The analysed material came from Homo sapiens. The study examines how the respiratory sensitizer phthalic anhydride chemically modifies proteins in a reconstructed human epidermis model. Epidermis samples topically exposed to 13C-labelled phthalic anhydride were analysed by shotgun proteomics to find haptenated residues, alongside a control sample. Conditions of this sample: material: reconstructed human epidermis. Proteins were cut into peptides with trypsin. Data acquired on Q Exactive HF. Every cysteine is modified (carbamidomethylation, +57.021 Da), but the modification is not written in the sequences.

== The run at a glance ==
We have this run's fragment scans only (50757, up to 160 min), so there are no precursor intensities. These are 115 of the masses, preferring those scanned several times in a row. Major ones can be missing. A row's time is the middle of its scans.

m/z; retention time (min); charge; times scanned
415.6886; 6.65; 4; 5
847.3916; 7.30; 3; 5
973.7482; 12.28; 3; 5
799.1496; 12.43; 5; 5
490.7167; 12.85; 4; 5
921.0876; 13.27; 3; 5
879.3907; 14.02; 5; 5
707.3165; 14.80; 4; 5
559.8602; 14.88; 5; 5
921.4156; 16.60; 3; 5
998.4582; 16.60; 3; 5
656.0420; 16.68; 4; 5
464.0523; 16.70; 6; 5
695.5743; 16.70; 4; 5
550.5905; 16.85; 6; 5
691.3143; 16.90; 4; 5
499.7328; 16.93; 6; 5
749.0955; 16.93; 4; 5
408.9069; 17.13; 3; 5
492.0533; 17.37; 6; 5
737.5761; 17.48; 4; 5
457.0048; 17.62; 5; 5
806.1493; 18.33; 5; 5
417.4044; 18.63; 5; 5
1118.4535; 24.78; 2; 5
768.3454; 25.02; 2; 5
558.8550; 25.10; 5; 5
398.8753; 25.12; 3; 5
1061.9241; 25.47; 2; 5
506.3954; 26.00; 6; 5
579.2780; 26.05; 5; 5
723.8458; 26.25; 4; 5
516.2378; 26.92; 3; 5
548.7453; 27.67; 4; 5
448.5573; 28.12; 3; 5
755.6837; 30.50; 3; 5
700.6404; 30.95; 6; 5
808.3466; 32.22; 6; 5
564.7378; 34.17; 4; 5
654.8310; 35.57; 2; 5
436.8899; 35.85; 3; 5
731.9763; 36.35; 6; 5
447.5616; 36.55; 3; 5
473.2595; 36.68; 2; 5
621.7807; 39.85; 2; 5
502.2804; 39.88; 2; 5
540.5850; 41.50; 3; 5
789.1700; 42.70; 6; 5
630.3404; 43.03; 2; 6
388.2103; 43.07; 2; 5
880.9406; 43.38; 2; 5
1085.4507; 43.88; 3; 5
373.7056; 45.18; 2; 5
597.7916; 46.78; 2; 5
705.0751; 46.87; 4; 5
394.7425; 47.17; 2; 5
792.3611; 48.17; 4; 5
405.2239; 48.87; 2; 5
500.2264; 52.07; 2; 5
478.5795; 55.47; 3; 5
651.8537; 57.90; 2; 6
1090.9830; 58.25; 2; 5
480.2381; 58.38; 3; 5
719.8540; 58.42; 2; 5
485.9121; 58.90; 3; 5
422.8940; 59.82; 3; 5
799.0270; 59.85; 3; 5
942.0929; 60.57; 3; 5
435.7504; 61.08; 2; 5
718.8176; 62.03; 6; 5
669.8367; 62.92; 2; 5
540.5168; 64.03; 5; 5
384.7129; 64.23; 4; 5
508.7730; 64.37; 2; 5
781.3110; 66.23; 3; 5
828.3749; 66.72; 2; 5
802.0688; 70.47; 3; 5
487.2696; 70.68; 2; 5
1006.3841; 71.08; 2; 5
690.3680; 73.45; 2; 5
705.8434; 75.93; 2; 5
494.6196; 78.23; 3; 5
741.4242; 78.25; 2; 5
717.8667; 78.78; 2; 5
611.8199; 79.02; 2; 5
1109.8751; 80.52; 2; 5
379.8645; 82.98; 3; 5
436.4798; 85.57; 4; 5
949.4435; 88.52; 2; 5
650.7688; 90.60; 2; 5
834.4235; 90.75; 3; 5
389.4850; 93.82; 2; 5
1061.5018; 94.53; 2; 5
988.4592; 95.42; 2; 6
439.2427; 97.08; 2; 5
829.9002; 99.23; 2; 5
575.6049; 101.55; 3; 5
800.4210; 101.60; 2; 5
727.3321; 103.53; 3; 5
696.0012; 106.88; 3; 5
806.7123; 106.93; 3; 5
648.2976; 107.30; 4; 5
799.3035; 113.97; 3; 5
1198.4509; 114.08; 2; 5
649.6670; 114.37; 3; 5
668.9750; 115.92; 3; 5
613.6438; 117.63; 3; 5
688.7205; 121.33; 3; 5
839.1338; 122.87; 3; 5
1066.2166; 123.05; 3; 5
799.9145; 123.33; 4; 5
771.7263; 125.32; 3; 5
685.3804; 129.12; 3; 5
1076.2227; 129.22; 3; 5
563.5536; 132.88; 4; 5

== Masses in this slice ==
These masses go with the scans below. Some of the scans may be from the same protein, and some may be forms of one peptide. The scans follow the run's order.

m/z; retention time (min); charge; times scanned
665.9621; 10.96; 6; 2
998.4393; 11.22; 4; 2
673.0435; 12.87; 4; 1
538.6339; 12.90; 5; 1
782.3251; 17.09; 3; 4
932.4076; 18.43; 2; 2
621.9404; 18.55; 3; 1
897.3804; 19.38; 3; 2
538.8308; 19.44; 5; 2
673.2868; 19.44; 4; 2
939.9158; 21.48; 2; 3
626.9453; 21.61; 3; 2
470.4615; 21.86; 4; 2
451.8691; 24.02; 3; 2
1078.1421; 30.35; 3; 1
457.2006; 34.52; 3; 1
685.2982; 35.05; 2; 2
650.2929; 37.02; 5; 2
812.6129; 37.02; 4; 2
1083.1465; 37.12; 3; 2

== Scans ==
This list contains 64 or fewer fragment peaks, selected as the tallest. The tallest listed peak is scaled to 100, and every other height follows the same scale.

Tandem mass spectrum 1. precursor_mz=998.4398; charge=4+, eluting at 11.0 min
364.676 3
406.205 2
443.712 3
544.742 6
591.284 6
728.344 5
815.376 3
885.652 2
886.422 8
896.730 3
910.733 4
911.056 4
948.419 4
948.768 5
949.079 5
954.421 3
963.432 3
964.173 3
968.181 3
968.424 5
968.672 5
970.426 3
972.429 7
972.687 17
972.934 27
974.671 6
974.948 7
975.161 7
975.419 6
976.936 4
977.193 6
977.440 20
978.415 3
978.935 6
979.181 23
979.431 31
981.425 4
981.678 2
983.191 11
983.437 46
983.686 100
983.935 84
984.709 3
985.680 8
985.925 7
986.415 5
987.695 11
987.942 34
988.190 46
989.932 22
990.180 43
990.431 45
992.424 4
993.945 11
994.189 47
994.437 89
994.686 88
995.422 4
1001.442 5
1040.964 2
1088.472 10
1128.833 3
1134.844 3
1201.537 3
ID: QGSHHEQSVDRSGHSGSHHSHTTSQGR[+0.9840]SDASHGQSGSR
Probability: 0.75
Competing matches: QGSHHEQSVDR[+0.9840]SGHSGSHHSHTTSQGRSDASHGQSGSR (0.05)
Too few site-determining ions to place the modification firmly.
Interpreted peaks under the best match:
m/z 406.205: y4
m/z 591.284: y6
m/z 728.344: y7
m/z 364.676: y7(2+)
m/z 815.376: y8
m/z 886.422: y9
m/z 443.712: y9(2+)
m/z 1001.442: y10
m/z 1088.472: y11
m/z 544.742: y11(2+)
m/z 972.429: y19(2+)
m/z 1040.964: y20(2+)
m/z 910.733: y27(3+)
m/z 990.431: b9
m/z 968.424: b27(3+)
m/z 983.437: y10-H2O
m/z 963.432: y19-H2O(2+)
m/z 993.945: parent-H2O(4+)
m/z 994.189: parent-NH3(4+)
m/z 994.437: parent-NH3(4+) isotope
m/z 994.686: parent-NH3(4+) 2nd isotope

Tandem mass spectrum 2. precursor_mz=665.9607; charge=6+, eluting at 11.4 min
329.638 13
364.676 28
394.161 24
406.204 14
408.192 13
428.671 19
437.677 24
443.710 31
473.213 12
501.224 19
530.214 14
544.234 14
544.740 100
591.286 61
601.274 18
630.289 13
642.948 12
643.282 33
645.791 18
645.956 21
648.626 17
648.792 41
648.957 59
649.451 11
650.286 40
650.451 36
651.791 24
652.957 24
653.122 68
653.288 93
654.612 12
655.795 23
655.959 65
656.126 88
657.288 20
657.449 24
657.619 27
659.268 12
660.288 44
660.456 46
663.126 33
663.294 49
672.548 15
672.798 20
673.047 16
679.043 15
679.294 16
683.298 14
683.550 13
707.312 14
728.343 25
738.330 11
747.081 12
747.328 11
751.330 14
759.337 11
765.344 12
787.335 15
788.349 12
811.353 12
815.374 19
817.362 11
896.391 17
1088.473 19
ID: QGSHHEQSVDRSGHSGSHHSHTTSQGR[+0.9840]SDASHGQSGSR
Probability: 0.35
Competing matches: nothing close
Interpreted peaks:
m/z 406.204: y4
m/z 591.286: y6
m/z 728.343: y7
m/z 364.676: y7(2+)
m/z 815.374: y8
m/z 408.192: y8(2+)
m/z 443.710: y9(2+)
m/z 501.224: y10(2+)
m/z 1088.473: y11
m/z 544.740: y11(2+)
m/z 651.791: y13(2+)
m/z 759.337: y15(2+)
m/z 648.626: y19(3+)
m/z 683.298: b19(3+)
m/z 643.282: y13-NH3(2+)
m/z 707.312: y14-NH3(2+)
m/z 530.214: b5-NH3
m/z 329.638: b6-H2O(2+)
m/z 394.161: b7-NH3(2+)
m/z 437.677: b8-NH3(2+)
m/z 544.234: b10-H2O(2+)
m/z 663.126: parent-NH3(6+)
m/z 663.294: parent-NH3(6+) isotope

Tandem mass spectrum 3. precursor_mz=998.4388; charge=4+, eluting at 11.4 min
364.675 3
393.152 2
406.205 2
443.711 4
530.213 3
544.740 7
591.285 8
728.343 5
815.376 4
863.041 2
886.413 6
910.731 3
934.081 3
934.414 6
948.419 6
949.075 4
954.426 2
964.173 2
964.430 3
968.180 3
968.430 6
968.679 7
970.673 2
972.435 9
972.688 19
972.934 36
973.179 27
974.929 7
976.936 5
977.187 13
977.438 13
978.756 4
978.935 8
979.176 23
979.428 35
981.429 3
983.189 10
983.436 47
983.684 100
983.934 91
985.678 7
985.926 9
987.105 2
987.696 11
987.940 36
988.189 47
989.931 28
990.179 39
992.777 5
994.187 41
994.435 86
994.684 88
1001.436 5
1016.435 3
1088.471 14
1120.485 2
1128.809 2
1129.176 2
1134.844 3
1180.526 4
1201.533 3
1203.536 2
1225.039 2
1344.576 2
ID: QGSHHEQSVDRSGHSGSHHSHTTSQGR[+0.9840]SDASHGQSGSR
Probability: 0.35
Competing matches: nothing close
Interpreted peaks:
m/z 406.205: y4
m/z 591.285: y6
m/z 728.343: y7
m/z 364.675: y7(2+)
m/z 815.376: y8
m/z 886.413: y9
m/z 443.711: y9(2+)
m/z 1001.436: y10
m/z 1088.471: y11
m/z 544.740: y11(2+)
m/z 972.435: y19(2+)
m/z 1225.039: y24(2+)
m/z 910.731: y27(3+)
m/z 968.430: b27(3+)
m/z 983.436: y10-H2O
m/z 393.152: b4-NH3
m/z 530.213: b5-NH3
m/z 994.187: parent-NH3(4+)
m/z 994.435: parent-NH3(4+) isotope
m/z 994.684: parent-NH3(4+) 2nd isotope

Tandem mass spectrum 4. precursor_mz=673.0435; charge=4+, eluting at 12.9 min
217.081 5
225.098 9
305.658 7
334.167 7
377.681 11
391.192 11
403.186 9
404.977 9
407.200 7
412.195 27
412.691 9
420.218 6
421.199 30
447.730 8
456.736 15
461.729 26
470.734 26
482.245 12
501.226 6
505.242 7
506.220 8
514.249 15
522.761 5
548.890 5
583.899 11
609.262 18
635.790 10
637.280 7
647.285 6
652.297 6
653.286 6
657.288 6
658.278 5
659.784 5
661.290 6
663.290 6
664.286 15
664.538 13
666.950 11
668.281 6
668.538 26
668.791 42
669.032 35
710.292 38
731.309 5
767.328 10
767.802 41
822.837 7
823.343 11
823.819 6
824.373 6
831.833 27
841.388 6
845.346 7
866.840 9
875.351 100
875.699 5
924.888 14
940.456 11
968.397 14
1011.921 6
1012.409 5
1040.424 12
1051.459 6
ID: TSRHQGSSVSQDSDSERHSDDSER
Probability: 0.99
Competing matches: nothing close
Interpreted peaks:
m/z 391.192: y3
m/z 506.220: y4
m/z 845.346: y7
m/z 501.226: y8(2+)
m/z 609.262: y10(2+)
m/z 710.292: y12(2+)
m/z 767.802: y13(2+)
m/z 831.833: y14(2+)
m/z 875.351: y15(2+)
m/z 583.899: y15(3+)
m/z 924.888: y16(2+)
m/z 968.397: y17(2+)
m/z 1011.921: y18(2+)
m/z 1040.424: y19(2+)
m/z 482.245: b4
m/z 305.658: b5(2+)
m/z 334.167: b6(2+)
m/z 377.681: b7(2+)
m/z 841.388: b8
m/z 421.199: b8(2+)
m/z 940.456: b9
m/z 470.734: b9(2+)
m/z 514.249: b10(2+)
m/z 635.790: b12(2+)
m/z 661.290: b18(3+)
m/z 822.837: y14-H2O(2+)
m/z 866.840: y15-NH3(2+)
m/z 824.373: b8-NH3
m/z 412.195: b8-H2O(2+)
m/z 412.691: b8-NH3(2+)
m/z 461.729: b9-H2O(2+)
m/z 505.242: b10-H2O(2+)
m/z 668.538: parent-H2O(4+)
m/z 668.791: parent-NH3(4+)
m/z 217.081: internal-SE
m/z 225.098: internal-HS
m/z 823.343: y14-H2O(2+) isotope

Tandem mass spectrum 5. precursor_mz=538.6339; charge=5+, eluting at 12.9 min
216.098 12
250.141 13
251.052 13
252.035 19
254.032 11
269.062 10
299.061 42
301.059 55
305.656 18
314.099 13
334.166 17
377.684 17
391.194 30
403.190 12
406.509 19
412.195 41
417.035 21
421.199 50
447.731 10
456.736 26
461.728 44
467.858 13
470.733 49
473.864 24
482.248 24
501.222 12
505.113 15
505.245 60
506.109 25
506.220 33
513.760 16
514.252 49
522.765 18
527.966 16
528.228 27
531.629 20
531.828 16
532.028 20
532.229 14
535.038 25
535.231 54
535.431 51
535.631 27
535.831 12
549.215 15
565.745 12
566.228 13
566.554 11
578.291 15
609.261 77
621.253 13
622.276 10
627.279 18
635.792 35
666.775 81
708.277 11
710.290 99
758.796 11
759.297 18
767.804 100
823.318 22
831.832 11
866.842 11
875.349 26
Same neutral mass as scan 4, at another charge and at about the same time. Shared peaks include scan 4's y3, y4, y8(2+), y10(2+), y12(2+), y13(2+), y14(2+) and y15(2+).
ID: TSRHQGSSVSQDSDSERHSDDSER
Probability: 0.99
Competing matches: nothing close
Interpreted peaks:
m/z 391.194: y3
m/z 506.220: y4
m/z 621.253: y5
m/z 708.277: y6
m/z 501.222: y8(2+)
m/z 565.745: y9(2+)
m/z 609.261: y10(2+)
m/z 406.509: y10(3+)
m/z 666.775: y11(2+)
m/z 710.290: y12(2+)
m/z 473.864: y12(3+)
m/z 767.804: y13(2+)
m/z 831.832: y14(2+)
m/z 875.349: y15(2+)
m/z 482.248: b4
m/z 305.656: b5(2+)
m/z 334.166: b6(2+)
m/z 377.684: b7(2+)
m/z 421.199: b8(2+)
m/z 470.733: b9(2+)
m/z 514.252: b10(2+)
m/z 635.792: b12(2+)
m/z 758.796: y13-H2O(2+)
m/z 759.297: y13-NH3(2+)
m/z 823.318: y14-NH3(2+)
m/z 866.842: y15-NH3(2+)
m/z 412.195: b8-H2O(2+)
m/z 461.728: b9-H2O(2+)
m/z 505.245: b10-H2O(2+)
m/z 627.279: b12-NH3(2+)
m/z 535.038: parent-H2O(5+)
m/z 535.231: parent-NH3(5+)
m/z 216.098: internal-SQ
m/z 535.431: parent-NH3(5+) isotope
m/z 535.631: parent-NH3(5+) 2nd isotope
m/z 535.831: parent-NH3(5+) 3rd isotope

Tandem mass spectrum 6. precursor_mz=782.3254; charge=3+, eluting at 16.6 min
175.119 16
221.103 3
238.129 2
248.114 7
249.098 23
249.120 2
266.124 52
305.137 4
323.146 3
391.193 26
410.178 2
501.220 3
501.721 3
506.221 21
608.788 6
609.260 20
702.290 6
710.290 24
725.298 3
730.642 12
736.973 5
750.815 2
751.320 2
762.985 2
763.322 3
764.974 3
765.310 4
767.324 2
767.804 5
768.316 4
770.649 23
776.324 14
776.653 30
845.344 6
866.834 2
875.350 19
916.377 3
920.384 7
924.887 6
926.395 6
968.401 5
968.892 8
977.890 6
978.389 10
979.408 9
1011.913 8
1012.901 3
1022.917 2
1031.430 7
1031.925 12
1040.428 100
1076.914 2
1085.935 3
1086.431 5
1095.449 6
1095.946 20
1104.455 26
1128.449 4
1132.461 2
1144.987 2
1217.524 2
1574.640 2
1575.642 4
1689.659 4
Compared with scan 5, the neutral mass is about 344.18 Da lighter. Recurring here: that scan's y3, y4, y8(2+), y10(2+), y12(2+), y13(2+) and y15(2+).
ID: HQGSSVSQDSDSERHSDDSER
Probability: 0.99
Competing matches: nothing close
Interpreted peaks:
m/z 175.119: y1
m/z 391.193: y3
m/z 506.221: y4
m/z 845.344: y7
m/z 501.220: y8(2+)
m/z 1217.524: y10
m/z 609.260: y10(2+)
m/z 710.290: y12(2+)
m/z 767.804: y13(2+)
m/z 875.350: y15(2+)
m/z 924.887: y16(2+)
m/z 968.401: y17(2+)
m/z 1011.913: y18(2+)
m/z 1040.428: y19(2+)
m/z 1104.455: y20(2+)
m/z 266.124: b2
m/z 323.146: b3
m/z 410.178: b4
m/z 926.395: b9
m/z 1128.449: b11
m/z 750.815: b14(2+)
m/z 920.384: b17(2+)
m/z 977.890: b18(2+)
m/z 1085.935: b20(2+)
m/z 866.834: y15-NH3(2+)
m/z 916.377: y16-NH3(2+)
m/z 1031.430: y19-H2O(2+)
m/z 1095.449: y20-H2O(2+)
m/z 1095.946: y20-NH3(2+)
m/z 248.114: b2-H2O
m/z 249.098: b2-NH3
m/z 305.137: b3-H2O
m/z 968.892: b18-H2O(2+)
m/z 1012.901: b19-NH3(2+)
m/z 1076.914: b20-H2O(2+)
m/z 238.129: a2
m/z 776.324: parent-H2O(3+)
m/z 776.653: parent-NH3(3+)
m/z 501.721: y8(2+) isotope
m/z 751.320: b14(2+) isotope
m/z 978.389: b18(2+) isotope
m/z 1031.925: y19-H2O(2+) isotope
m/z 1086.431: b20(2+) isotope

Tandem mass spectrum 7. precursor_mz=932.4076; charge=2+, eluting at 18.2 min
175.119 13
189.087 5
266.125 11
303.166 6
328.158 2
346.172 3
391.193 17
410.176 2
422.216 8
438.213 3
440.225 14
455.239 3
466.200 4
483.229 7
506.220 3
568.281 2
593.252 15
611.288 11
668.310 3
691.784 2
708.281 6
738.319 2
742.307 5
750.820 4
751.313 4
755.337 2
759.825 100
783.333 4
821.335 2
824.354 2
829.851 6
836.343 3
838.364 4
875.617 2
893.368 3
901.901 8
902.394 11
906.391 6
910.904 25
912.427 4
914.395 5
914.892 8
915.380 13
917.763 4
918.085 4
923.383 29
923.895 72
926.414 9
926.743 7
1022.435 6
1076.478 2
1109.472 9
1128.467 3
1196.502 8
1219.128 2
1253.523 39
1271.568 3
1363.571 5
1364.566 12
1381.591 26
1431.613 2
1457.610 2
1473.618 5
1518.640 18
ID: TSR[+0.9840]HQGSSVSQDSDSER
Probability: 0.90
Competing matches: nothing close
Interpreted peaks:
m/z 175.119: y1
m/z 391.193: y3
m/z 506.220: y4
m/z 593.252: y5
m/z 708.281: y6
m/z 836.343: y7
m/z 1022.435: y9
m/z 1109.472: y10
m/z 1196.502: y11
m/z 1253.523: y12
m/z 1381.591: y13
m/z 1518.640: y14
m/z 759.825: y14(2+)
m/z 838.364: y15(2+)
m/z 189.087: b2
m/z 346.172: b3
m/z 483.229: b4
m/z 611.288: b5
m/z 668.310: b6
m/z 755.337: b7
m/z 1271.568: b12
m/z 1473.618: b14
m/z 1363.571: y13-H2O
m/z 1364.566: y13-NH3
m/z 750.820: y14-H2O(2+)
m/z 751.313: y14-NH3(2+)
m/z 829.851: y15-NH3(2+)
m/z 328.158: b3-H2O
m/z 466.200: b4-NH3
m/z 738.319: b7-NH3
m/z 824.354: b8-H2O
m/z 455.239: a4
m/z 923.895: parent-NH3(2+)
m/z 266.125: internal-HQ
m/z 410.176: internal-HQGS

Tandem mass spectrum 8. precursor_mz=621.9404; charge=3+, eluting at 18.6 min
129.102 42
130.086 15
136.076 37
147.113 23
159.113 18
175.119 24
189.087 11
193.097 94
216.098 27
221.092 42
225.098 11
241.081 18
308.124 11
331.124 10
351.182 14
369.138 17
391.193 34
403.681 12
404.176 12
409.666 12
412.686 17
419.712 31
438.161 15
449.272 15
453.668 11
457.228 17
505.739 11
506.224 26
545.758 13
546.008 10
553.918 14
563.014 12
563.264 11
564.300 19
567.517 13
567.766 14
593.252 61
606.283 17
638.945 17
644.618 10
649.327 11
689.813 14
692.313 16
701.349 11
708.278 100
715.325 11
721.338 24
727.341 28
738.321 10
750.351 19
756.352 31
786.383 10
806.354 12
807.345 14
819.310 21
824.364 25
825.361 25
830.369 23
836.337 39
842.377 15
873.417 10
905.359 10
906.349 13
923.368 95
Same neutral mass as scan 7, at another charge and at about the same time. The peaks in common include that scan's b2, y1, y3, y4, y5, y6 and y7.
ID: TSR[+0.9840]HQGSSVSQDSDSER
Probability: 0.99
Competing matches: nothing close
Interpreted peaks:
m/z 175.119: y1
m/z 391.193: y3
m/z 506.224: y4
m/z 593.252: y5
m/z 708.278: y6
m/z 836.337: y7
m/z 923.368: y8
m/z 189.087: b2
m/z 842.377: b8
m/z 819.310: y7-NH3
m/z 409.666: y7-H2O(2+)
m/z 905.359: y8-H2O
m/z 906.349: y8-NH3
m/z 738.321: b7-NH3
m/z 824.364: b8-H2O
m/z 412.686: b8-H2O(2+)
m/z 505.739: b10-H2O(2+)
m/z 331.124: internal-SQD
m/z 825.361: b8-H2O isotope

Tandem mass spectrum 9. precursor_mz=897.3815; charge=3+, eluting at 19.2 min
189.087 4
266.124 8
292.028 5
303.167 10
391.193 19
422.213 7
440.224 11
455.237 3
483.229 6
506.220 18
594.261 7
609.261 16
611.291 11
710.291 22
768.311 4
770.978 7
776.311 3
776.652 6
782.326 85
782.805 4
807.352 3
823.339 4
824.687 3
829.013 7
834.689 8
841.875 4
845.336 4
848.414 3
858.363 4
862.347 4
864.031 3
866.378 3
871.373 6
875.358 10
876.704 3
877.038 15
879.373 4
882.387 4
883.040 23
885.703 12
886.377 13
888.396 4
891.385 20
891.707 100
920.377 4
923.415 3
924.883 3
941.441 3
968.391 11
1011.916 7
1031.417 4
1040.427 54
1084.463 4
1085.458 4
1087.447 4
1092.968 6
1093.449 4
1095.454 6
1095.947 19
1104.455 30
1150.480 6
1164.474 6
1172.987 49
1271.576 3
Against scan 4, the neutral mass is about 0.98 Da heavier. Recurring here: scan 4's y7, y10(2+), y12(2+), y15(2+), y16(2+), y17(2+), y18(2+) and y19(2+). Shifted by that mass: scan 4's b4 to 483.229, b9 to 941.441.
ID: TSR[+0.9840]HQGSSVSQDSDSERHSDDSER
Probability: 0.90
Competing matches: nothing close
Interpreted peaks:
m/z 391.193: y3
m/z 506.220: y4
m/z 845.336: y7
m/z 609.261: y10(2+)
m/z 710.291: y12(2+)
m/z 875.358: y15(2+)
m/z 924.883: y16(2+)
m/z 968.391: y17(2+)
m/z 1011.916: y18(2+)
m/z 1040.427: y19(2+)
m/z 1104.455: y20(2+)
m/z 1172.987: y21(2+)
m/z 782.326: y21(3+)
m/z 834.689: y22(3+)
m/z 189.087: b2
m/z 483.229: b4
m/z 611.291: b5
m/z 941.441: b9
m/z 1271.576: b12
m/z 923.415: b17(2+)
m/z 1092.968: b20(2+)
m/z 1150.480: b21(2+)
m/z 1031.417: y19-H2O(2+)
m/z 1095.454: y20-H2O(2+)
m/z 1095.947: y20-NH3(2+)
m/z 1164.474: y21-NH3(2+)
m/z 594.261: b5-NH3
m/z 1084.463: b20-NH3(2+)
m/z 455.237: a4
m/z 891.385: parent-H2O(3+)
m/z 891.707: parent-NH3(3+)
m/z 266.124: internal-HQ

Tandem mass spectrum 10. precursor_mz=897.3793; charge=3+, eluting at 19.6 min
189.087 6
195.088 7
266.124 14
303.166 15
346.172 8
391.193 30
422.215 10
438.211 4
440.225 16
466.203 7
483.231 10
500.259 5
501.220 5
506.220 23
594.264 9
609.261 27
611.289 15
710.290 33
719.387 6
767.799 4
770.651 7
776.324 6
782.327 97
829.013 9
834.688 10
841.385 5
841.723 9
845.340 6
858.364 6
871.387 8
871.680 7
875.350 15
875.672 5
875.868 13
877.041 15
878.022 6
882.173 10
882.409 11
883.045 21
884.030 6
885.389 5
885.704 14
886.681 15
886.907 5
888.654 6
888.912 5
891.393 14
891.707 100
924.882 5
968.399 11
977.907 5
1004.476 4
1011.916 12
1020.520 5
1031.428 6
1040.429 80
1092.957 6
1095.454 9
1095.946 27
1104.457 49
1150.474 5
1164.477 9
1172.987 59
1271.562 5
Same precursor as scan 9 and at about the same time. Recurring here: that scan's y16(2+), y17(2+), y18(2+), y19(2+), y20(2+), y21(2+), y21(3+) and y22(3+).
ID: TSR[+0.9840]HQGSSVSQDSDSERHSDDSER
Probability: 0.90
Competing matches: nothing close
Interpreted peaks:
m/z 391.193: y3
m/z 506.220: y4
m/z 845.340: y7
m/z 501.220: y8(2+)
m/z 609.261: y10(2+)
m/z 710.290: y12(2+)
m/z 767.799: y13(2+)
m/z 875.350: y15(2+)
m/z 924.882: y16(2+)
m/z 968.399: y17(2+)
m/z 1011.916: y18(2+)
m/z 1040.429: y19(2+)
m/z 1104.457: y20(2+)
m/z 1172.987: y21(2+)
m/z 782.327: y21(3+)
m/z 834.688: y22(3+)
m/z 189.087: b2
m/z 346.172: b3
m/z 483.231: b4
m/z 611.289: b5
m/z 1271.562: b12
m/z 1092.957: b20(2+)
m/z 1150.474: b21(2+)
m/z 1031.428: y19-H2O(2+)
m/z 1095.454: y20-H2O(2+)
m/z 1095.946: y20-NH3(2+)
m/z 1164.477: y21-NH3(2+)
m/z 466.203: b4-NH3
m/z 594.264: b5-NH3
m/z 891.707: parent-NH3(3+)
m/z 266.124: internal-HQ

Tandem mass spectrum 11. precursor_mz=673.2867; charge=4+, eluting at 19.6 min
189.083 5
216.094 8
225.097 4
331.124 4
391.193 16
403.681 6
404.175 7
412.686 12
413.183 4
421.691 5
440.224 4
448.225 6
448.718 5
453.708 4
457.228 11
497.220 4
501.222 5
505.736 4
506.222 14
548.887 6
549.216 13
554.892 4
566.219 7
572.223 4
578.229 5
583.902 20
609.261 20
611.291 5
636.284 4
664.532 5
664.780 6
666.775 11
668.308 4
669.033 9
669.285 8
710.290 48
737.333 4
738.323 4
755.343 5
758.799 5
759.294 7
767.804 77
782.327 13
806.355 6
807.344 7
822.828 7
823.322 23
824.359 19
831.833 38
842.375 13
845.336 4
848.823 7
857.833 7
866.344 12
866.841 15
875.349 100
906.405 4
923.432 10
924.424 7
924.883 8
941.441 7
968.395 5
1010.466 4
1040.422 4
Same neutral mass as scan 10, at another charge and at about the same time. The peaks in common include scan 10's y10(2+), y12(2+), y13(2+), y15(2+), y16(2+), y17(2+), y19(2+) and y21(3+).
ID: TSR[+0.9840]HQGSSVSQDSDSERHSDDSER
Probability: 0.99
Competing matches: nothing close
Interpreted peaks:
m/z 391.193: y3
m/z 506.222: y4
m/z 845.336: y7
m/z 501.222: y8(2+)
m/z 609.261: y10(2+)
m/z 666.775: y11(2+)
m/z 710.290: y12(2+)
m/z 767.804: y13(2+)
m/z 831.833: y14(2+)
m/z 554.892: y14(3+)
m/z 875.349: y15(2+)
m/z 583.902: y15(3+)
m/z 924.883: y16(2+)
m/z 968.395: y17(2+)
m/z 1040.422: y19(2+)
m/z 782.327: y21(3+)
m/z 611.291: b5
m/z 668.308: b6
m/z 755.343: b7
m/z 842.375: b8
m/z 421.691: b8(2+)
m/z 941.441: b9
m/z 636.284: b12(2+)
m/z 758.799: y13-H2O(2+)
m/z 759.294: y13-NH3(2+)
m/z 822.828: y14-H2O(2+)
m/z 823.322: y14-NH3(2+)
m/z 866.344: y15-H2O(2+)
m/z 866.841: y15-NH3(2+)
m/z 737.333: b7-H2O
m/z 738.323: b7-NH3
m/z 824.359: b8-H2O
m/z 412.686: b8-H2O(2+)
m/z 413.183: b8-NH3(2+)
m/z 923.432: b9-H2O
m/z 924.424: b9-NH3
m/z 1010.466: b10-H2O
m/z 505.736: b10-H2O(2+)
m/z 669.033: parent-NH3(4+)
m/z 225.097: internal-HS
m/z 331.124: internal-SQD
m/z 669.285: parent-NH3(4+) isotope

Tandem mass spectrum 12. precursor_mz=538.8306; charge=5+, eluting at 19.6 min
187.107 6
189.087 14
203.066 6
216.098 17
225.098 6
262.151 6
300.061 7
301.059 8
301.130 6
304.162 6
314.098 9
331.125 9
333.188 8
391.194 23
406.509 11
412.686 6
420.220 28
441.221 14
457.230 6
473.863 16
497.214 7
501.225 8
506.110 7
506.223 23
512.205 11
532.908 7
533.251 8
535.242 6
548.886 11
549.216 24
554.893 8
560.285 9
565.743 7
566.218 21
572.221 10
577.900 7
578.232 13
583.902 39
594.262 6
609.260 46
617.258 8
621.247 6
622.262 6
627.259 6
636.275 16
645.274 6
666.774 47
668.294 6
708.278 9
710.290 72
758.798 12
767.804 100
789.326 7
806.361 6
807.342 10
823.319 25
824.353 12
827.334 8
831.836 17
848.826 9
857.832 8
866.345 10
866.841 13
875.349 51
Same neutral mass as scan 10, at another charge and at about the same time. Shared peaks include scan 10's b2, y3, y4, y8(2+), y10(2+), y12(2+), y13(2+) and y15(2+).
ID: TSR[+0.9840]HQGSSVSQDSDSERHSDDSER
Probability: 0.98
Competing matches: nothing close
Interpreted peaks:
m/z 304.162: y2
m/z 391.194: y3
m/z 506.223: y4
m/z 621.247: y5
m/z 708.278: y6
m/z 501.225: y8(2+)
m/z 565.743: y9(2+)
m/z 609.260: y10(2+)
m/z 406.509: y10(3+)
m/z 666.774: y11(2+)
m/z 710.290: y12(2+)
m/z 473.863: y12(3+)
m/z 767.804: y13(2+)
m/z 512.205: y13(3+)
m/z 831.836: y14(2+)
m/z 554.893: y14(3+)
m/z 875.349: y15(2+)
m/z 583.902: y15(3+)
m/z 189.087: b2
m/z 827.334: y7-H2O
m/z 758.798: y13-H2O(2+)
m/z 823.319: y14-NH3(2+)
m/z 866.345: y15-H2O(2+)
m/z 866.841: y15-NH3(2+)
m/z 594.262: b5-NH3
m/z 412.686: b8-H2O(2+)
m/z 187.107: internal-SV
m/z 203.066: internal-DS
m/z 216.098: internal-SQ
m/z 225.098: internal-HS
m/z 331.125: internal-SQD

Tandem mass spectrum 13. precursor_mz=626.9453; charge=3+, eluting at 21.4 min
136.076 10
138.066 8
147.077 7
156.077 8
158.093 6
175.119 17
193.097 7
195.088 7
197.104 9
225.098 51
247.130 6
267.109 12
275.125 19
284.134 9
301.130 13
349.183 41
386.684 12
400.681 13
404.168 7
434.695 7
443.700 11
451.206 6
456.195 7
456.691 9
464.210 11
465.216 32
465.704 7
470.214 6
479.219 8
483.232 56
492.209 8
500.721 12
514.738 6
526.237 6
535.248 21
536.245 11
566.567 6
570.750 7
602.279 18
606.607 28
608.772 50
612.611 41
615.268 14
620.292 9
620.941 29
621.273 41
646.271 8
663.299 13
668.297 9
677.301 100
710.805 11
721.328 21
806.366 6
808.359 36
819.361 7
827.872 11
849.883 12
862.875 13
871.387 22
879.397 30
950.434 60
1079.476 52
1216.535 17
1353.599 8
ID: HSGSR[+0.9840]HHEAASWADSSR
Probability: 0.90
Competing matches: nothing close
Interpreted peaks:
m/z 175.119: y1
m/z 349.183: y3
m/z 464.210: y4
m/z 535.248: y5
m/z 721.328: y6
m/z 808.359: y7
m/z 879.397: y8
m/z 950.434: y9
m/z 1079.476: y10
m/z 1216.535: y11
m/z 608.772: y11(2+)
m/z 1353.599: y12
m/z 677.301: y12(2+)
m/z 827.872: y15(2+)
m/z 871.387: y16(2+)
m/z 225.098: b2
m/z 526.237: b5
m/z 663.299: b6
m/z 400.681: b7(2+)
m/z 500.721: b9(2+)
m/z 536.245: b10(2+)
m/z 158.093: y1-NH3
m/z 668.297: y12-H2O(2+)
m/z 819.361: y15-NH3(2+)
m/z 862.875: y16-NH3(2+)
m/z 646.271: b6-NH3
m/z 456.195: b8-H2O(2+)
m/z 456.691: b8-NH3(2+)
m/z 492.209: b9-NH3(2+)
m/z 570.750: b11-H2O(2+)
m/z 197.104: a2
m/z 620.941: parent-H2O(3+)
m/z 621.273: parent-NH3(3+)
m/z 247.130: internal-HH-CO
m/z 267.109: internal-HE
m/z 275.125: internal-HH
m/z 404.168: internal-HHE

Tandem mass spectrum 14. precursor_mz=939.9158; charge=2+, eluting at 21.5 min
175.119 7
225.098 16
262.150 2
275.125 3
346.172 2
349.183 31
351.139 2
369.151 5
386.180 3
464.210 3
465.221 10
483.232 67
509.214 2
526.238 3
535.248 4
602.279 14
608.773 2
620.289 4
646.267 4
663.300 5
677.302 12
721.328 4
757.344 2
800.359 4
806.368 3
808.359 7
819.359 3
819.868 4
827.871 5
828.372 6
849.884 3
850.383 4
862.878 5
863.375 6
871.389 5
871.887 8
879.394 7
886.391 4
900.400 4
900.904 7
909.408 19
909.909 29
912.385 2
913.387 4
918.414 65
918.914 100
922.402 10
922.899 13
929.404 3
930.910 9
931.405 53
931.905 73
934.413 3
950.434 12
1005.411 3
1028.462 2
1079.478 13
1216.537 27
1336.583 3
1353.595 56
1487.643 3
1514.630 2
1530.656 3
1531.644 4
Same neutral mass as scan 13, in a different charge state and at about the same time. The peaks in common include scan 13's y9, y10, y11, y11(2+), y12, y12(2+), y15(2+) and y16(2+).
ID: HSGSR[+0.9840]HHEAASWADSSR
Probability: 0.90
Competing matches: nothing close
Interpreted peaks:
m/z 175.119: y1
m/z 262.150: y2
m/z 349.183: y3
m/z 464.210: y4
m/z 535.248: y5
m/z 721.328: y6
m/z 808.359: y7
m/z 879.394: y8
m/z 950.434: y9
m/z 1079.478: y10
m/z 1216.537: y11
m/z 608.773: y11(2+)
m/z 1353.595: y12
m/z 677.302: y12(2+)
m/z 827.871: y15(2+)
m/z 871.389: y16(2+)
m/z 225.098: b2
m/z 369.151: b4
m/z 526.238: b5
m/z 663.300: b6
m/z 800.359: b7
m/z 929.404: b8
m/z 1530.656: b14
m/z 819.359: y15-NH3(2+)
m/z 862.878: y16-NH3(2+)
m/z 351.139: b4-H2O
m/z 509.214: b5-NH3
m/z 646.267: b6-NH3
m/z 930.910: parent-H2O(2+)
m/z 931.405: parent-NH3(2+)
m/z 828.372: y15(2+) isotope
m/z 863.375: y16-NH3(2+) isotope
m/z 871.887: y16(2+) isotope
m/z 931.905: parent-NH3(2+) isotope

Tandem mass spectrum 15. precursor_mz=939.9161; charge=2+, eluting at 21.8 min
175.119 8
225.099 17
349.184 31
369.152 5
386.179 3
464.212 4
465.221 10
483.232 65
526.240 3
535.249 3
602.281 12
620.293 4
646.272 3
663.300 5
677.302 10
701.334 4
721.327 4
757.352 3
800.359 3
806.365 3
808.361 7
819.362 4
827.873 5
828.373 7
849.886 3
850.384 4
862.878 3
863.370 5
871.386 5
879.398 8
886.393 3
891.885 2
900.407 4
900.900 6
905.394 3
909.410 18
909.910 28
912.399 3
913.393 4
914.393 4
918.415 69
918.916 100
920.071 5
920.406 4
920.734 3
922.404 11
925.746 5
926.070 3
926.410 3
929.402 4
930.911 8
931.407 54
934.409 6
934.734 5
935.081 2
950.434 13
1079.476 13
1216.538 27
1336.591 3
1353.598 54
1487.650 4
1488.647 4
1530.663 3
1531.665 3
Same precursor as scan 14 and at about the same time. Shared peaks include that scan's y8, y9, y10, y11, y12, y12(2+), y15(2+) and y16(2+).
ID: HSGSR[+0.9840]HHEAASWADSSR
Probability: 0.90
Competing matches: nothing close
Interpreted peaks:
m/z 175.119: y1
m/z 349.184: y3
m/z 464.212: y4
m/z 535.249: y5
m/z 721.327: y6
m/z 808.361: y7
m/z 879.398: y8
m/z 950.434: y9
m/z 1079.476: y10
m/z 1216.538: y11
m/z 1353.598: y12
m/z 677.302: y12(2+)
m/z 827.873: y15(2+)
m/z 871.386: y16(2+)
m/z 225.099: b2
m/z 369.152: b4
m/z 526.240: b5
m/z 663.300: b6
m/z 800.359: b7
m/z 929.402: b8
m/z 1530.663: b14
m/z 819.362: y15-NH3(2+)
m/z 862.878: y16-NH3(2+)
m/z 646.272: b6-NH3
m/z 930.911: parent-H2O(2+)
m/z 931.407: parent-NH3(2+)
m/z 828.373: y15(2+) isotope
m/z 1531.665: b14 isotope

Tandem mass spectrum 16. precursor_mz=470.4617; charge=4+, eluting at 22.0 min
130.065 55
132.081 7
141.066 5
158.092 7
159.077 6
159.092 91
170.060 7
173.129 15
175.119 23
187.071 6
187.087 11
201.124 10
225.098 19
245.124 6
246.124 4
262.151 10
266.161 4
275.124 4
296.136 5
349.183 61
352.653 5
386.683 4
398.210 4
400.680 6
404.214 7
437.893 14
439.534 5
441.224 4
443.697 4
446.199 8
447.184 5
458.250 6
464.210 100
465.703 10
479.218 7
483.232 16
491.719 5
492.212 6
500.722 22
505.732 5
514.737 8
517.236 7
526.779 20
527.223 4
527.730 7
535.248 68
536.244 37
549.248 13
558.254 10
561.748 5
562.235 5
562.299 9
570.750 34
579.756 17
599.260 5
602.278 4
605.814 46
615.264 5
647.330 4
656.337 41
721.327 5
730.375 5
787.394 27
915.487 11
ID: HSGSR[+0.9840]HHEAASWADSSR
Probability: 0.40
Competing matches: nothing close
Interpreted peaks:
m/z 175.119: y1
m/z 262.151: y2
m/z 349.183: y3
m/z 464.210: y4
m/z 535.248: y5
m/z 721.327: y6
m/z 225.098: b2
m/z 400.680: b7(2+)
m/z 500.722: b9(2+)
m/z 536.244: b10(2+)
m/z 579.756: b11(2+)
m/z 158.092: y1-NH3
m/z 245.124: y2-NH3
m/z 446.199: y4-H2O
m/z 447.184: y4-NH3
m/z 517.236: y5-H2O
m/z 352.653: y6-NH3(2+)
m/z 491.719: b9-H2O(2+)
m/z 492.212: b9-NH3(2+)
m/z 527.730: b10-NH3(2+)
m/z 570.750: b11-H2O(2+)
m/z 141.066: internal-AS-H2O
m/z 159.077: internal-AS
m/z 187.071: internal-AD
m/z 275.124: internal-HH
m/z 159.092: imm W

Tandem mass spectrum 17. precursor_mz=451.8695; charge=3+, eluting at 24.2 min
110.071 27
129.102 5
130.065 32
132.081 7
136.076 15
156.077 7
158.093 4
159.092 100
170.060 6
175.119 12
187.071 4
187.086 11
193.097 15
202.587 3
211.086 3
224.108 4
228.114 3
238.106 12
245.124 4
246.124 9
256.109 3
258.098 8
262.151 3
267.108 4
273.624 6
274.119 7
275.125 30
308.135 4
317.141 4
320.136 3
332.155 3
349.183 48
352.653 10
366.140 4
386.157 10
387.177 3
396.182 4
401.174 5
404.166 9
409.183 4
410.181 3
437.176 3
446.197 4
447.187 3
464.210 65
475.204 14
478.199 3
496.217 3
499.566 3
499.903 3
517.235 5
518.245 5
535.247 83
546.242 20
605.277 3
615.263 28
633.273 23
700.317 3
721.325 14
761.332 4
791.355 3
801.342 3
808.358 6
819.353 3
Against scan 13, this peptide measures about 525.23 Da lighter. Recurring here: that scan's y1, y3, y4, y5, y6 and y7. Moved by the same mass, divided by the ion's charge: that scan's b9(2+) to 238.106 (b4(2+) here), b10(2+) to 273.624 (b5(2+) here).
ID: HHEAASWADSSR
Probability: 0.99
Competing matches: nothing close
Interpreted peaks:
m/z 175.119: y1
m/z 262.151: y2
m/z 349.183: y3
m/z 464.210: y4
m/z 535.247: y5
m/z 721.325: y6
m/z 808.358: y7
m/z 275.125: b2
m/z 404.166: b3
m/z 202.587: b3(2+)
m/z 475.204: b4
m/z 238.106: b4(2+)
m/z 546.242: b5
m/z 273.624: b5(2+)
m/z 633.273: b6
m/z 317.141: b6(2+)
m/z 819.353: b7
m/z 410.181: b7(2+)
m/z 158.093: y1-NH3
m/z 245.124: y2-NH3
m/z 332.155: y3-NH3
m/z 447.187: y4-NH3
m/z 517.235: y5-H2O
m/z 352.653: y6-NH3(2+)
m/z 386.157: b3-H2O
m/z 615.263: b6-H2O
m/z 308.135: b6-H2O(2+)
m/z 801.342: b7-H2O
m/z 401.174: b7-H2O(2+)
m/z 518.245: a5
m/z 605.277: a6
m/z 791.355: a7
m/z 446.197: parent-NH3(3+)
m/z 187.071: internal-AD
m/z 246.124: internal-SW-CO
m/z 256.109: internal-SW-H2O
m/z 267.108: internal-HE
m/z 274.119: internal-SW
m/z 409.183: internal-HEAA
m/z 110.071: imm H
m/z 159.092: imm W

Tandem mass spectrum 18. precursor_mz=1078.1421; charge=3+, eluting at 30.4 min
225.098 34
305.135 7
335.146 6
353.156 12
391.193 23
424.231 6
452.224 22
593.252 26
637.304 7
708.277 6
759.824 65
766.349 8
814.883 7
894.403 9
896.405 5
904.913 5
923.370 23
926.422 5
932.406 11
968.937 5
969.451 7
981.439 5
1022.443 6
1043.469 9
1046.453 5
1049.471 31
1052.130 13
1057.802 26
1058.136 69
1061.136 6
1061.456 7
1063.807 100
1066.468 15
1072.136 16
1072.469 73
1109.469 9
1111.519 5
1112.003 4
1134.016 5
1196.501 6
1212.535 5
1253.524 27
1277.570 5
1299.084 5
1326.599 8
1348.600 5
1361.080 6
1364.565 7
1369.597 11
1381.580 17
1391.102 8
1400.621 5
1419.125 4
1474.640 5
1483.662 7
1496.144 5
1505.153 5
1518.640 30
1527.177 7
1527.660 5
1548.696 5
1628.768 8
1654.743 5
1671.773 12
ID: HSQVGQEQSSGSRTSRHQGSSVSQDSDSER with an M+2 precursor
Probability: 0.85
Competing matches: nothing close
Interpreted peaks:
m/z 391.193: y3
m/z 593.252: y5
m/z 708.277: y6
m/z 923.370: y8
m/z 1022.443: y9
m/z 1109.469: y10
m/z 1196.501: y11
m/z 1253.524: y12
m/z 1381.580: y13
m/z 1518.640: y14
m/z 759.824: y14(2+)
m/z 225.098: b2
m/z 353.156: b3
m/z 452.224: b4
m/z 637.304: b6
m/z 766.349: b7
m/z 894.403: b8
m/z 981.439: b9
m/z 1364.565: y13-NH3
m/z 335.146: b3-H2O
m/z 424.231: a4

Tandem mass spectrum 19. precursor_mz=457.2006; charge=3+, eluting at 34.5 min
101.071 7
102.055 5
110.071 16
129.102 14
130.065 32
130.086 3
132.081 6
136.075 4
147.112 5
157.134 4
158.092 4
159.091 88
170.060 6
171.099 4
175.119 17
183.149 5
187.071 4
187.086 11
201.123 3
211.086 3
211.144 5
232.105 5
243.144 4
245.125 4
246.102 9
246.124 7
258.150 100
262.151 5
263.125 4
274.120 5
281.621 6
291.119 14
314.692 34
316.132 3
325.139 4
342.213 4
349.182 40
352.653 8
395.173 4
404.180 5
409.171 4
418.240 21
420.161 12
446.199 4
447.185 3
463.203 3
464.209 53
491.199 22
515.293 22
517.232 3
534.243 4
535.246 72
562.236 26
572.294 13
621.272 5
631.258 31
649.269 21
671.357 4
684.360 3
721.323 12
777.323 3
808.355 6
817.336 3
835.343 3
ID: HH[+15.9949]EAASWADSSR
Probability: 0.45
Competing matches: H[+15.9949]HEAASWADSSR (0.30)
Too few site-determining ions to place the modification firmly.
Interpreted peaks under the best match:
m/z 175.119: y1
m/z 262.151: y2
m/z 349.182: y3
m/z 464.209: y4
m/z 535.246: y5
m/z 721.323: y6
m/z 808.355: y7
m/z 291.119: b2
m/z 420.161: b3
m/z 491.199: b4
m/z 246.102: b4(2+)
m/z 562.236: b5
m/z 281.621: b5(2+)
m/z 649.269: b6
m/z 325.139: b6(2+)
m/z 835.343: b7
m/z 158.092: y1-NH3
m/z 245.125: y2-NH3
m/z 446.199: y4-H2O
m/z 447.185: y4-NH3
m/z 517.232: y5-H2O
m/z 352.653: y6-NH3(2+)
m/z 631.258: b6-H2O
m/z 316.132: b6-H2O(2+)
m/z 817.336: b7-H2O
m/z 409.171: b7-H2O(2+)
m/z 263.125: a2
m/z 463.203: a4
m/z 534.243: a5
m/z 621.272: a6
m/z 187.071: internal-AD
m/z 246.124: internal-SW-CO
m/z 274.120: internal-SW
m/z 102.055: imm E
m/z 110.071: imm H
m/z 159.091: imm W

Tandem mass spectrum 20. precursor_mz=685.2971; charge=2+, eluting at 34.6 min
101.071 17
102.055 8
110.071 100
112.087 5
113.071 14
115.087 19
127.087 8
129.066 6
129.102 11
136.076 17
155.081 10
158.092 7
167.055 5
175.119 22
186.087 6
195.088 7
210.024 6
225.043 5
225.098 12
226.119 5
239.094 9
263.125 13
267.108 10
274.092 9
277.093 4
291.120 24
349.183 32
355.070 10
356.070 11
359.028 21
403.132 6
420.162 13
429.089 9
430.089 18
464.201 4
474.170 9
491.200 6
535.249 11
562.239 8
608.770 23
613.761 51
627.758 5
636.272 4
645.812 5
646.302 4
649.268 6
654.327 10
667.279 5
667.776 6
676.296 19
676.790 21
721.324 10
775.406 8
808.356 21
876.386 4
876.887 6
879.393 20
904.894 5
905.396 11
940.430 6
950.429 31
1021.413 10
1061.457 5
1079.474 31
Against scan 17, the neutral mass is about 15.99 Da heavier. The peaks in common include scan 17's y1, y3, y5, y6 and y7. Moved by the same mass: that scan's b2 to 291.120, b3 to 420.162, b4 to 491.200, b5 to 562.239, b6 to 649.268.
ID: H[+15.9949]HEAASWADSSR
Probability: 0.65
Competing matches: HH[+15.9949]EAASWADSSR (0.10)
Too few site-determining ions to place the modification firmly.
Interpreted peaks under the best match:
m/z 175.119: y1
m/z 349.183: y3
m/z 535.249: y5
m/z 721.324: y6
m/z 808.356: y7
m/z 879.393: y8
m/z 950.429: y9
m/z 1079.474: y10
m/z 608.770: y11(2+)
m/z 291.120: b2
m/z 420.162: b3
m/z 491.200: b4
m/z 562.239: b5
m/z 649.268: b6
m/z 1021.413: b9
m/z 158.092: y1-NH3
m/z 1061.457: y10-H2O
m/z 263.125: a2
m/z 676.296: parent-H2O(2+)
m/z 676.790: parent-NH3(2+)
m/z 267.108: internal-HE
m/z 102.055: imm E
m/z 110.071: imm H
m/z 112.087: imm R-NH3

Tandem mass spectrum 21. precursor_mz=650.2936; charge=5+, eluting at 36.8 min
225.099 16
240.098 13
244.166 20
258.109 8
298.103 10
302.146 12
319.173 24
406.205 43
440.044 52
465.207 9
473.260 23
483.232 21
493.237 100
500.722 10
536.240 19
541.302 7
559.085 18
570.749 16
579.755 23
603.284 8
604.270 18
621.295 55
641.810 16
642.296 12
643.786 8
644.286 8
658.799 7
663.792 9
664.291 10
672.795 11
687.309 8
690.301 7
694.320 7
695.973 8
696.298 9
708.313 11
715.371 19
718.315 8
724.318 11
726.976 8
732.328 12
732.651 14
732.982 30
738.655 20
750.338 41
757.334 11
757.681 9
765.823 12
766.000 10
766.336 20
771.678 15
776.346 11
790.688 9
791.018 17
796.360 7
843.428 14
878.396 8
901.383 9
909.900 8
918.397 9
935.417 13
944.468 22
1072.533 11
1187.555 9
ID: HSGSRHHEAASWADSSRHSQ[+0.9840]VGQEQSSGSR with an M+1 precursor
Probability: 0.70
Competing matches: HSGSRHHEAASWADSSRHSQVGQEQSSGSR with an M+2 precursor (0.20)
A deamidated peptide is hard to tell from a heavier isotope of the unmodified one.
Interpreted peaks under the best match:
m/z 319.173: y3
m/z 406.205: y4
m/z 493.237: y5
m/z 621.295: y6
m/z 750.338: y7
m/z 878.396: y8
m/z 935.417: y9
m/z 694.320: y13(2+)
m/z 225.099: b2
m/z 302.146: y3-NH3
m/z 603.284: y6-H2O
m/z 604.270: y6-NH3
m/z 732.328: y7-H2O
m/z 918.397: y9-NH3
m/z 570.749: b11-NH3(2+)
m/z 663.792: b12-NH3(2+)
m/z 664.291: b12-NH3(2+) isotope

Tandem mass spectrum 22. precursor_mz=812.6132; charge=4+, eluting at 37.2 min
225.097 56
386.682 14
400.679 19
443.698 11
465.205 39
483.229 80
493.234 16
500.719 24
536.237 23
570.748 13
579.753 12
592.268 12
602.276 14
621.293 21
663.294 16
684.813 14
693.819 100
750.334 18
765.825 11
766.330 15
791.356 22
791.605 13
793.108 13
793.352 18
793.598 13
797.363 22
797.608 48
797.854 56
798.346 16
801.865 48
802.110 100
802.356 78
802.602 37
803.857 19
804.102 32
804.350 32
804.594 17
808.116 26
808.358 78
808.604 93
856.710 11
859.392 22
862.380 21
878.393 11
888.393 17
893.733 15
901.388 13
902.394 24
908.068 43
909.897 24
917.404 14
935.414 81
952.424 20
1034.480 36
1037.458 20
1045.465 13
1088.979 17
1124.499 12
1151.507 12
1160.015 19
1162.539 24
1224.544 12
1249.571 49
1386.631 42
ID: HSGSRHHEAASWADSSRHSQ[+0.9840]VGQEQSSGSR with an M+1 precursor
Probability: 0.90
Competing matches: nothing close
Interpreted peaks:
m/z 493.234: y5
m/z 621.293: y6
m/z 750.334: y7
m/z 878.393: y8
m/z 935.414: y9
m/z 1034.480: y10
m/z 859.392: y16(2+)
m/z 952.424: y18(2+)
m/z 1045.465: y19(2+)
m/z 1088.979: y20(2+)
m/z 1124.499: y21(2+)
m/z 1160.015: y22(2+)
m/z 1224.544: y23(2+)
m/z 862.380: y24(3+)
m/z 908.068: y25(3+)
m/z 225.097: b2
m/z 917.404: y9-H2O
m/z 1151.507: y22-NH3(2+)
m/z 570.748: b11-NH3(2+)
m/z 663.294: b12-H2O(2+)

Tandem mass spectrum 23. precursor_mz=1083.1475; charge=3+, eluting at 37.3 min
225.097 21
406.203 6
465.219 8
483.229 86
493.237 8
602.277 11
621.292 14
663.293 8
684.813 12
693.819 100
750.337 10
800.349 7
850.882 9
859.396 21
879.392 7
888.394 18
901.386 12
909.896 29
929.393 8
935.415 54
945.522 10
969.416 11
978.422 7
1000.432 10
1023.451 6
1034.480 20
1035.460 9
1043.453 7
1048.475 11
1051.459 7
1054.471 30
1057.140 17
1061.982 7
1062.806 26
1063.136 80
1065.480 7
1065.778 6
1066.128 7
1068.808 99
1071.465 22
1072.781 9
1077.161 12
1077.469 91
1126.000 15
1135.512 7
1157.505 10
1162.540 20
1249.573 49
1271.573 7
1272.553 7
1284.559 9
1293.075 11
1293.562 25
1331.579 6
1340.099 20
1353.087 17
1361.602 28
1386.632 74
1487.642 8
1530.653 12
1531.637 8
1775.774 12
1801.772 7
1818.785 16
ID: HSGSRHHEAASWADSSRHSQVGQEQSSGSR with an M+2 precursor
Probability: 0.85
Competing matches: nothing close
Interpreted peaks:
m/z 406.203: y4
m/z 493.237: y5
m/z 621.292: y6
m/z 750.337: y7
m/z 935.415: y9
m/z 1034.480: y10
m/z 1162.540: y11
m/z 1249.573: y12
m/z 1386.632: y13
m/z 693.819: y13(2+)
m/z 225.097: b2
m/z 684.813: y13-H2O(2+)
m/z 663.293: b12-H2O(2+)

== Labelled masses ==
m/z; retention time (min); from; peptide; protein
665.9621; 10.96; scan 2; QGSHHEQSVDRSGHSGSHHSHTTSQGR[+0.9840]SDASHGQSGSR (only a guess); FLG, if the peptide is right
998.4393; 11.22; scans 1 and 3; QGSHHEQSVDRSGHSGSHHSHTTSQGR[+0.9840]SDASHGQSGSR (uncertain); FLG, if the peptide is right
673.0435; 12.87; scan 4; TSRHQGSSVSQDSDSERHSDDSER; FLG
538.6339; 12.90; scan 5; TSRHQGSSVSQDSDSERHSDDSER; FLG
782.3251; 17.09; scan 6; HQGSSVSQDSDSERHSDDSER; FLG
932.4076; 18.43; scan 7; TSR[+0.9840]HQGSSVSQDSDSER; FLG
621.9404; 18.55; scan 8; TSR[+0.9840]HQGSSVSQDSDSER; FLG
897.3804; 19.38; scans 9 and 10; TSR[+0.9840]HQGSSVSQDSDSERHSDDSER; FLG
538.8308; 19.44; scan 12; TSR[+0.9840]HQGSSVSQDSDSERHSDDSER; FLG
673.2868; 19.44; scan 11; TSR[+0.9840]HQGSSVSQDSDSERHSDDSER; FLG
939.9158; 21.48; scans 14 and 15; HSGSR[+0.9840]HHEAASWADSSR; FLG
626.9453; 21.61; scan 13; HSGSR[+0.9840]HHEAASWADSSR; FLG
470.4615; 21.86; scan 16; HSGSR[+0.9840]HHEAASWADSSR (only a guess); FLG, if the peptide is right
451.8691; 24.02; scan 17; HHEAASWADSSR; FLG
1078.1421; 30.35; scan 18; HSQVGQEQSSGSRTSRHQGSSVSQDSDSER with an M+2 precursor; FLG
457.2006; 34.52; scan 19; HH[+15.9949]EAASWADSSR (only a guess); FLG, if the peptide is right
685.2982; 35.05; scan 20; H[+15.9949]HEAASWADSSR (uncertain); FLG, if the peptide is right
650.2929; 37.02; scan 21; HSGSRHHEAASWADSSRHSQ[+0.9840]VGQEQSSGSR with an M+1 precursor (uncertain); FLG
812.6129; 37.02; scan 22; HSGSRHHEAASWADSSRHSQ[+0.9840]VGQEQSSGSR with an M+1 precursor; FLG
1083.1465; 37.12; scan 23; HSGSRHHEAASWADSSRHSQVGQEQSSGSR with an M+2 precursor; FLG

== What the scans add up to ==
- Scans 4, 5, 6, 7, 8, 9, 10, 11, 12, 13, 14, 15, 17, 18, 21, 22 and 23: 7 peptides of Filaggrin (FLG, P20930). These scans cover residues 1232-1285 of its 4061 residues. Scans 1, 2, 3, 16, 19 and 20 may belong here too.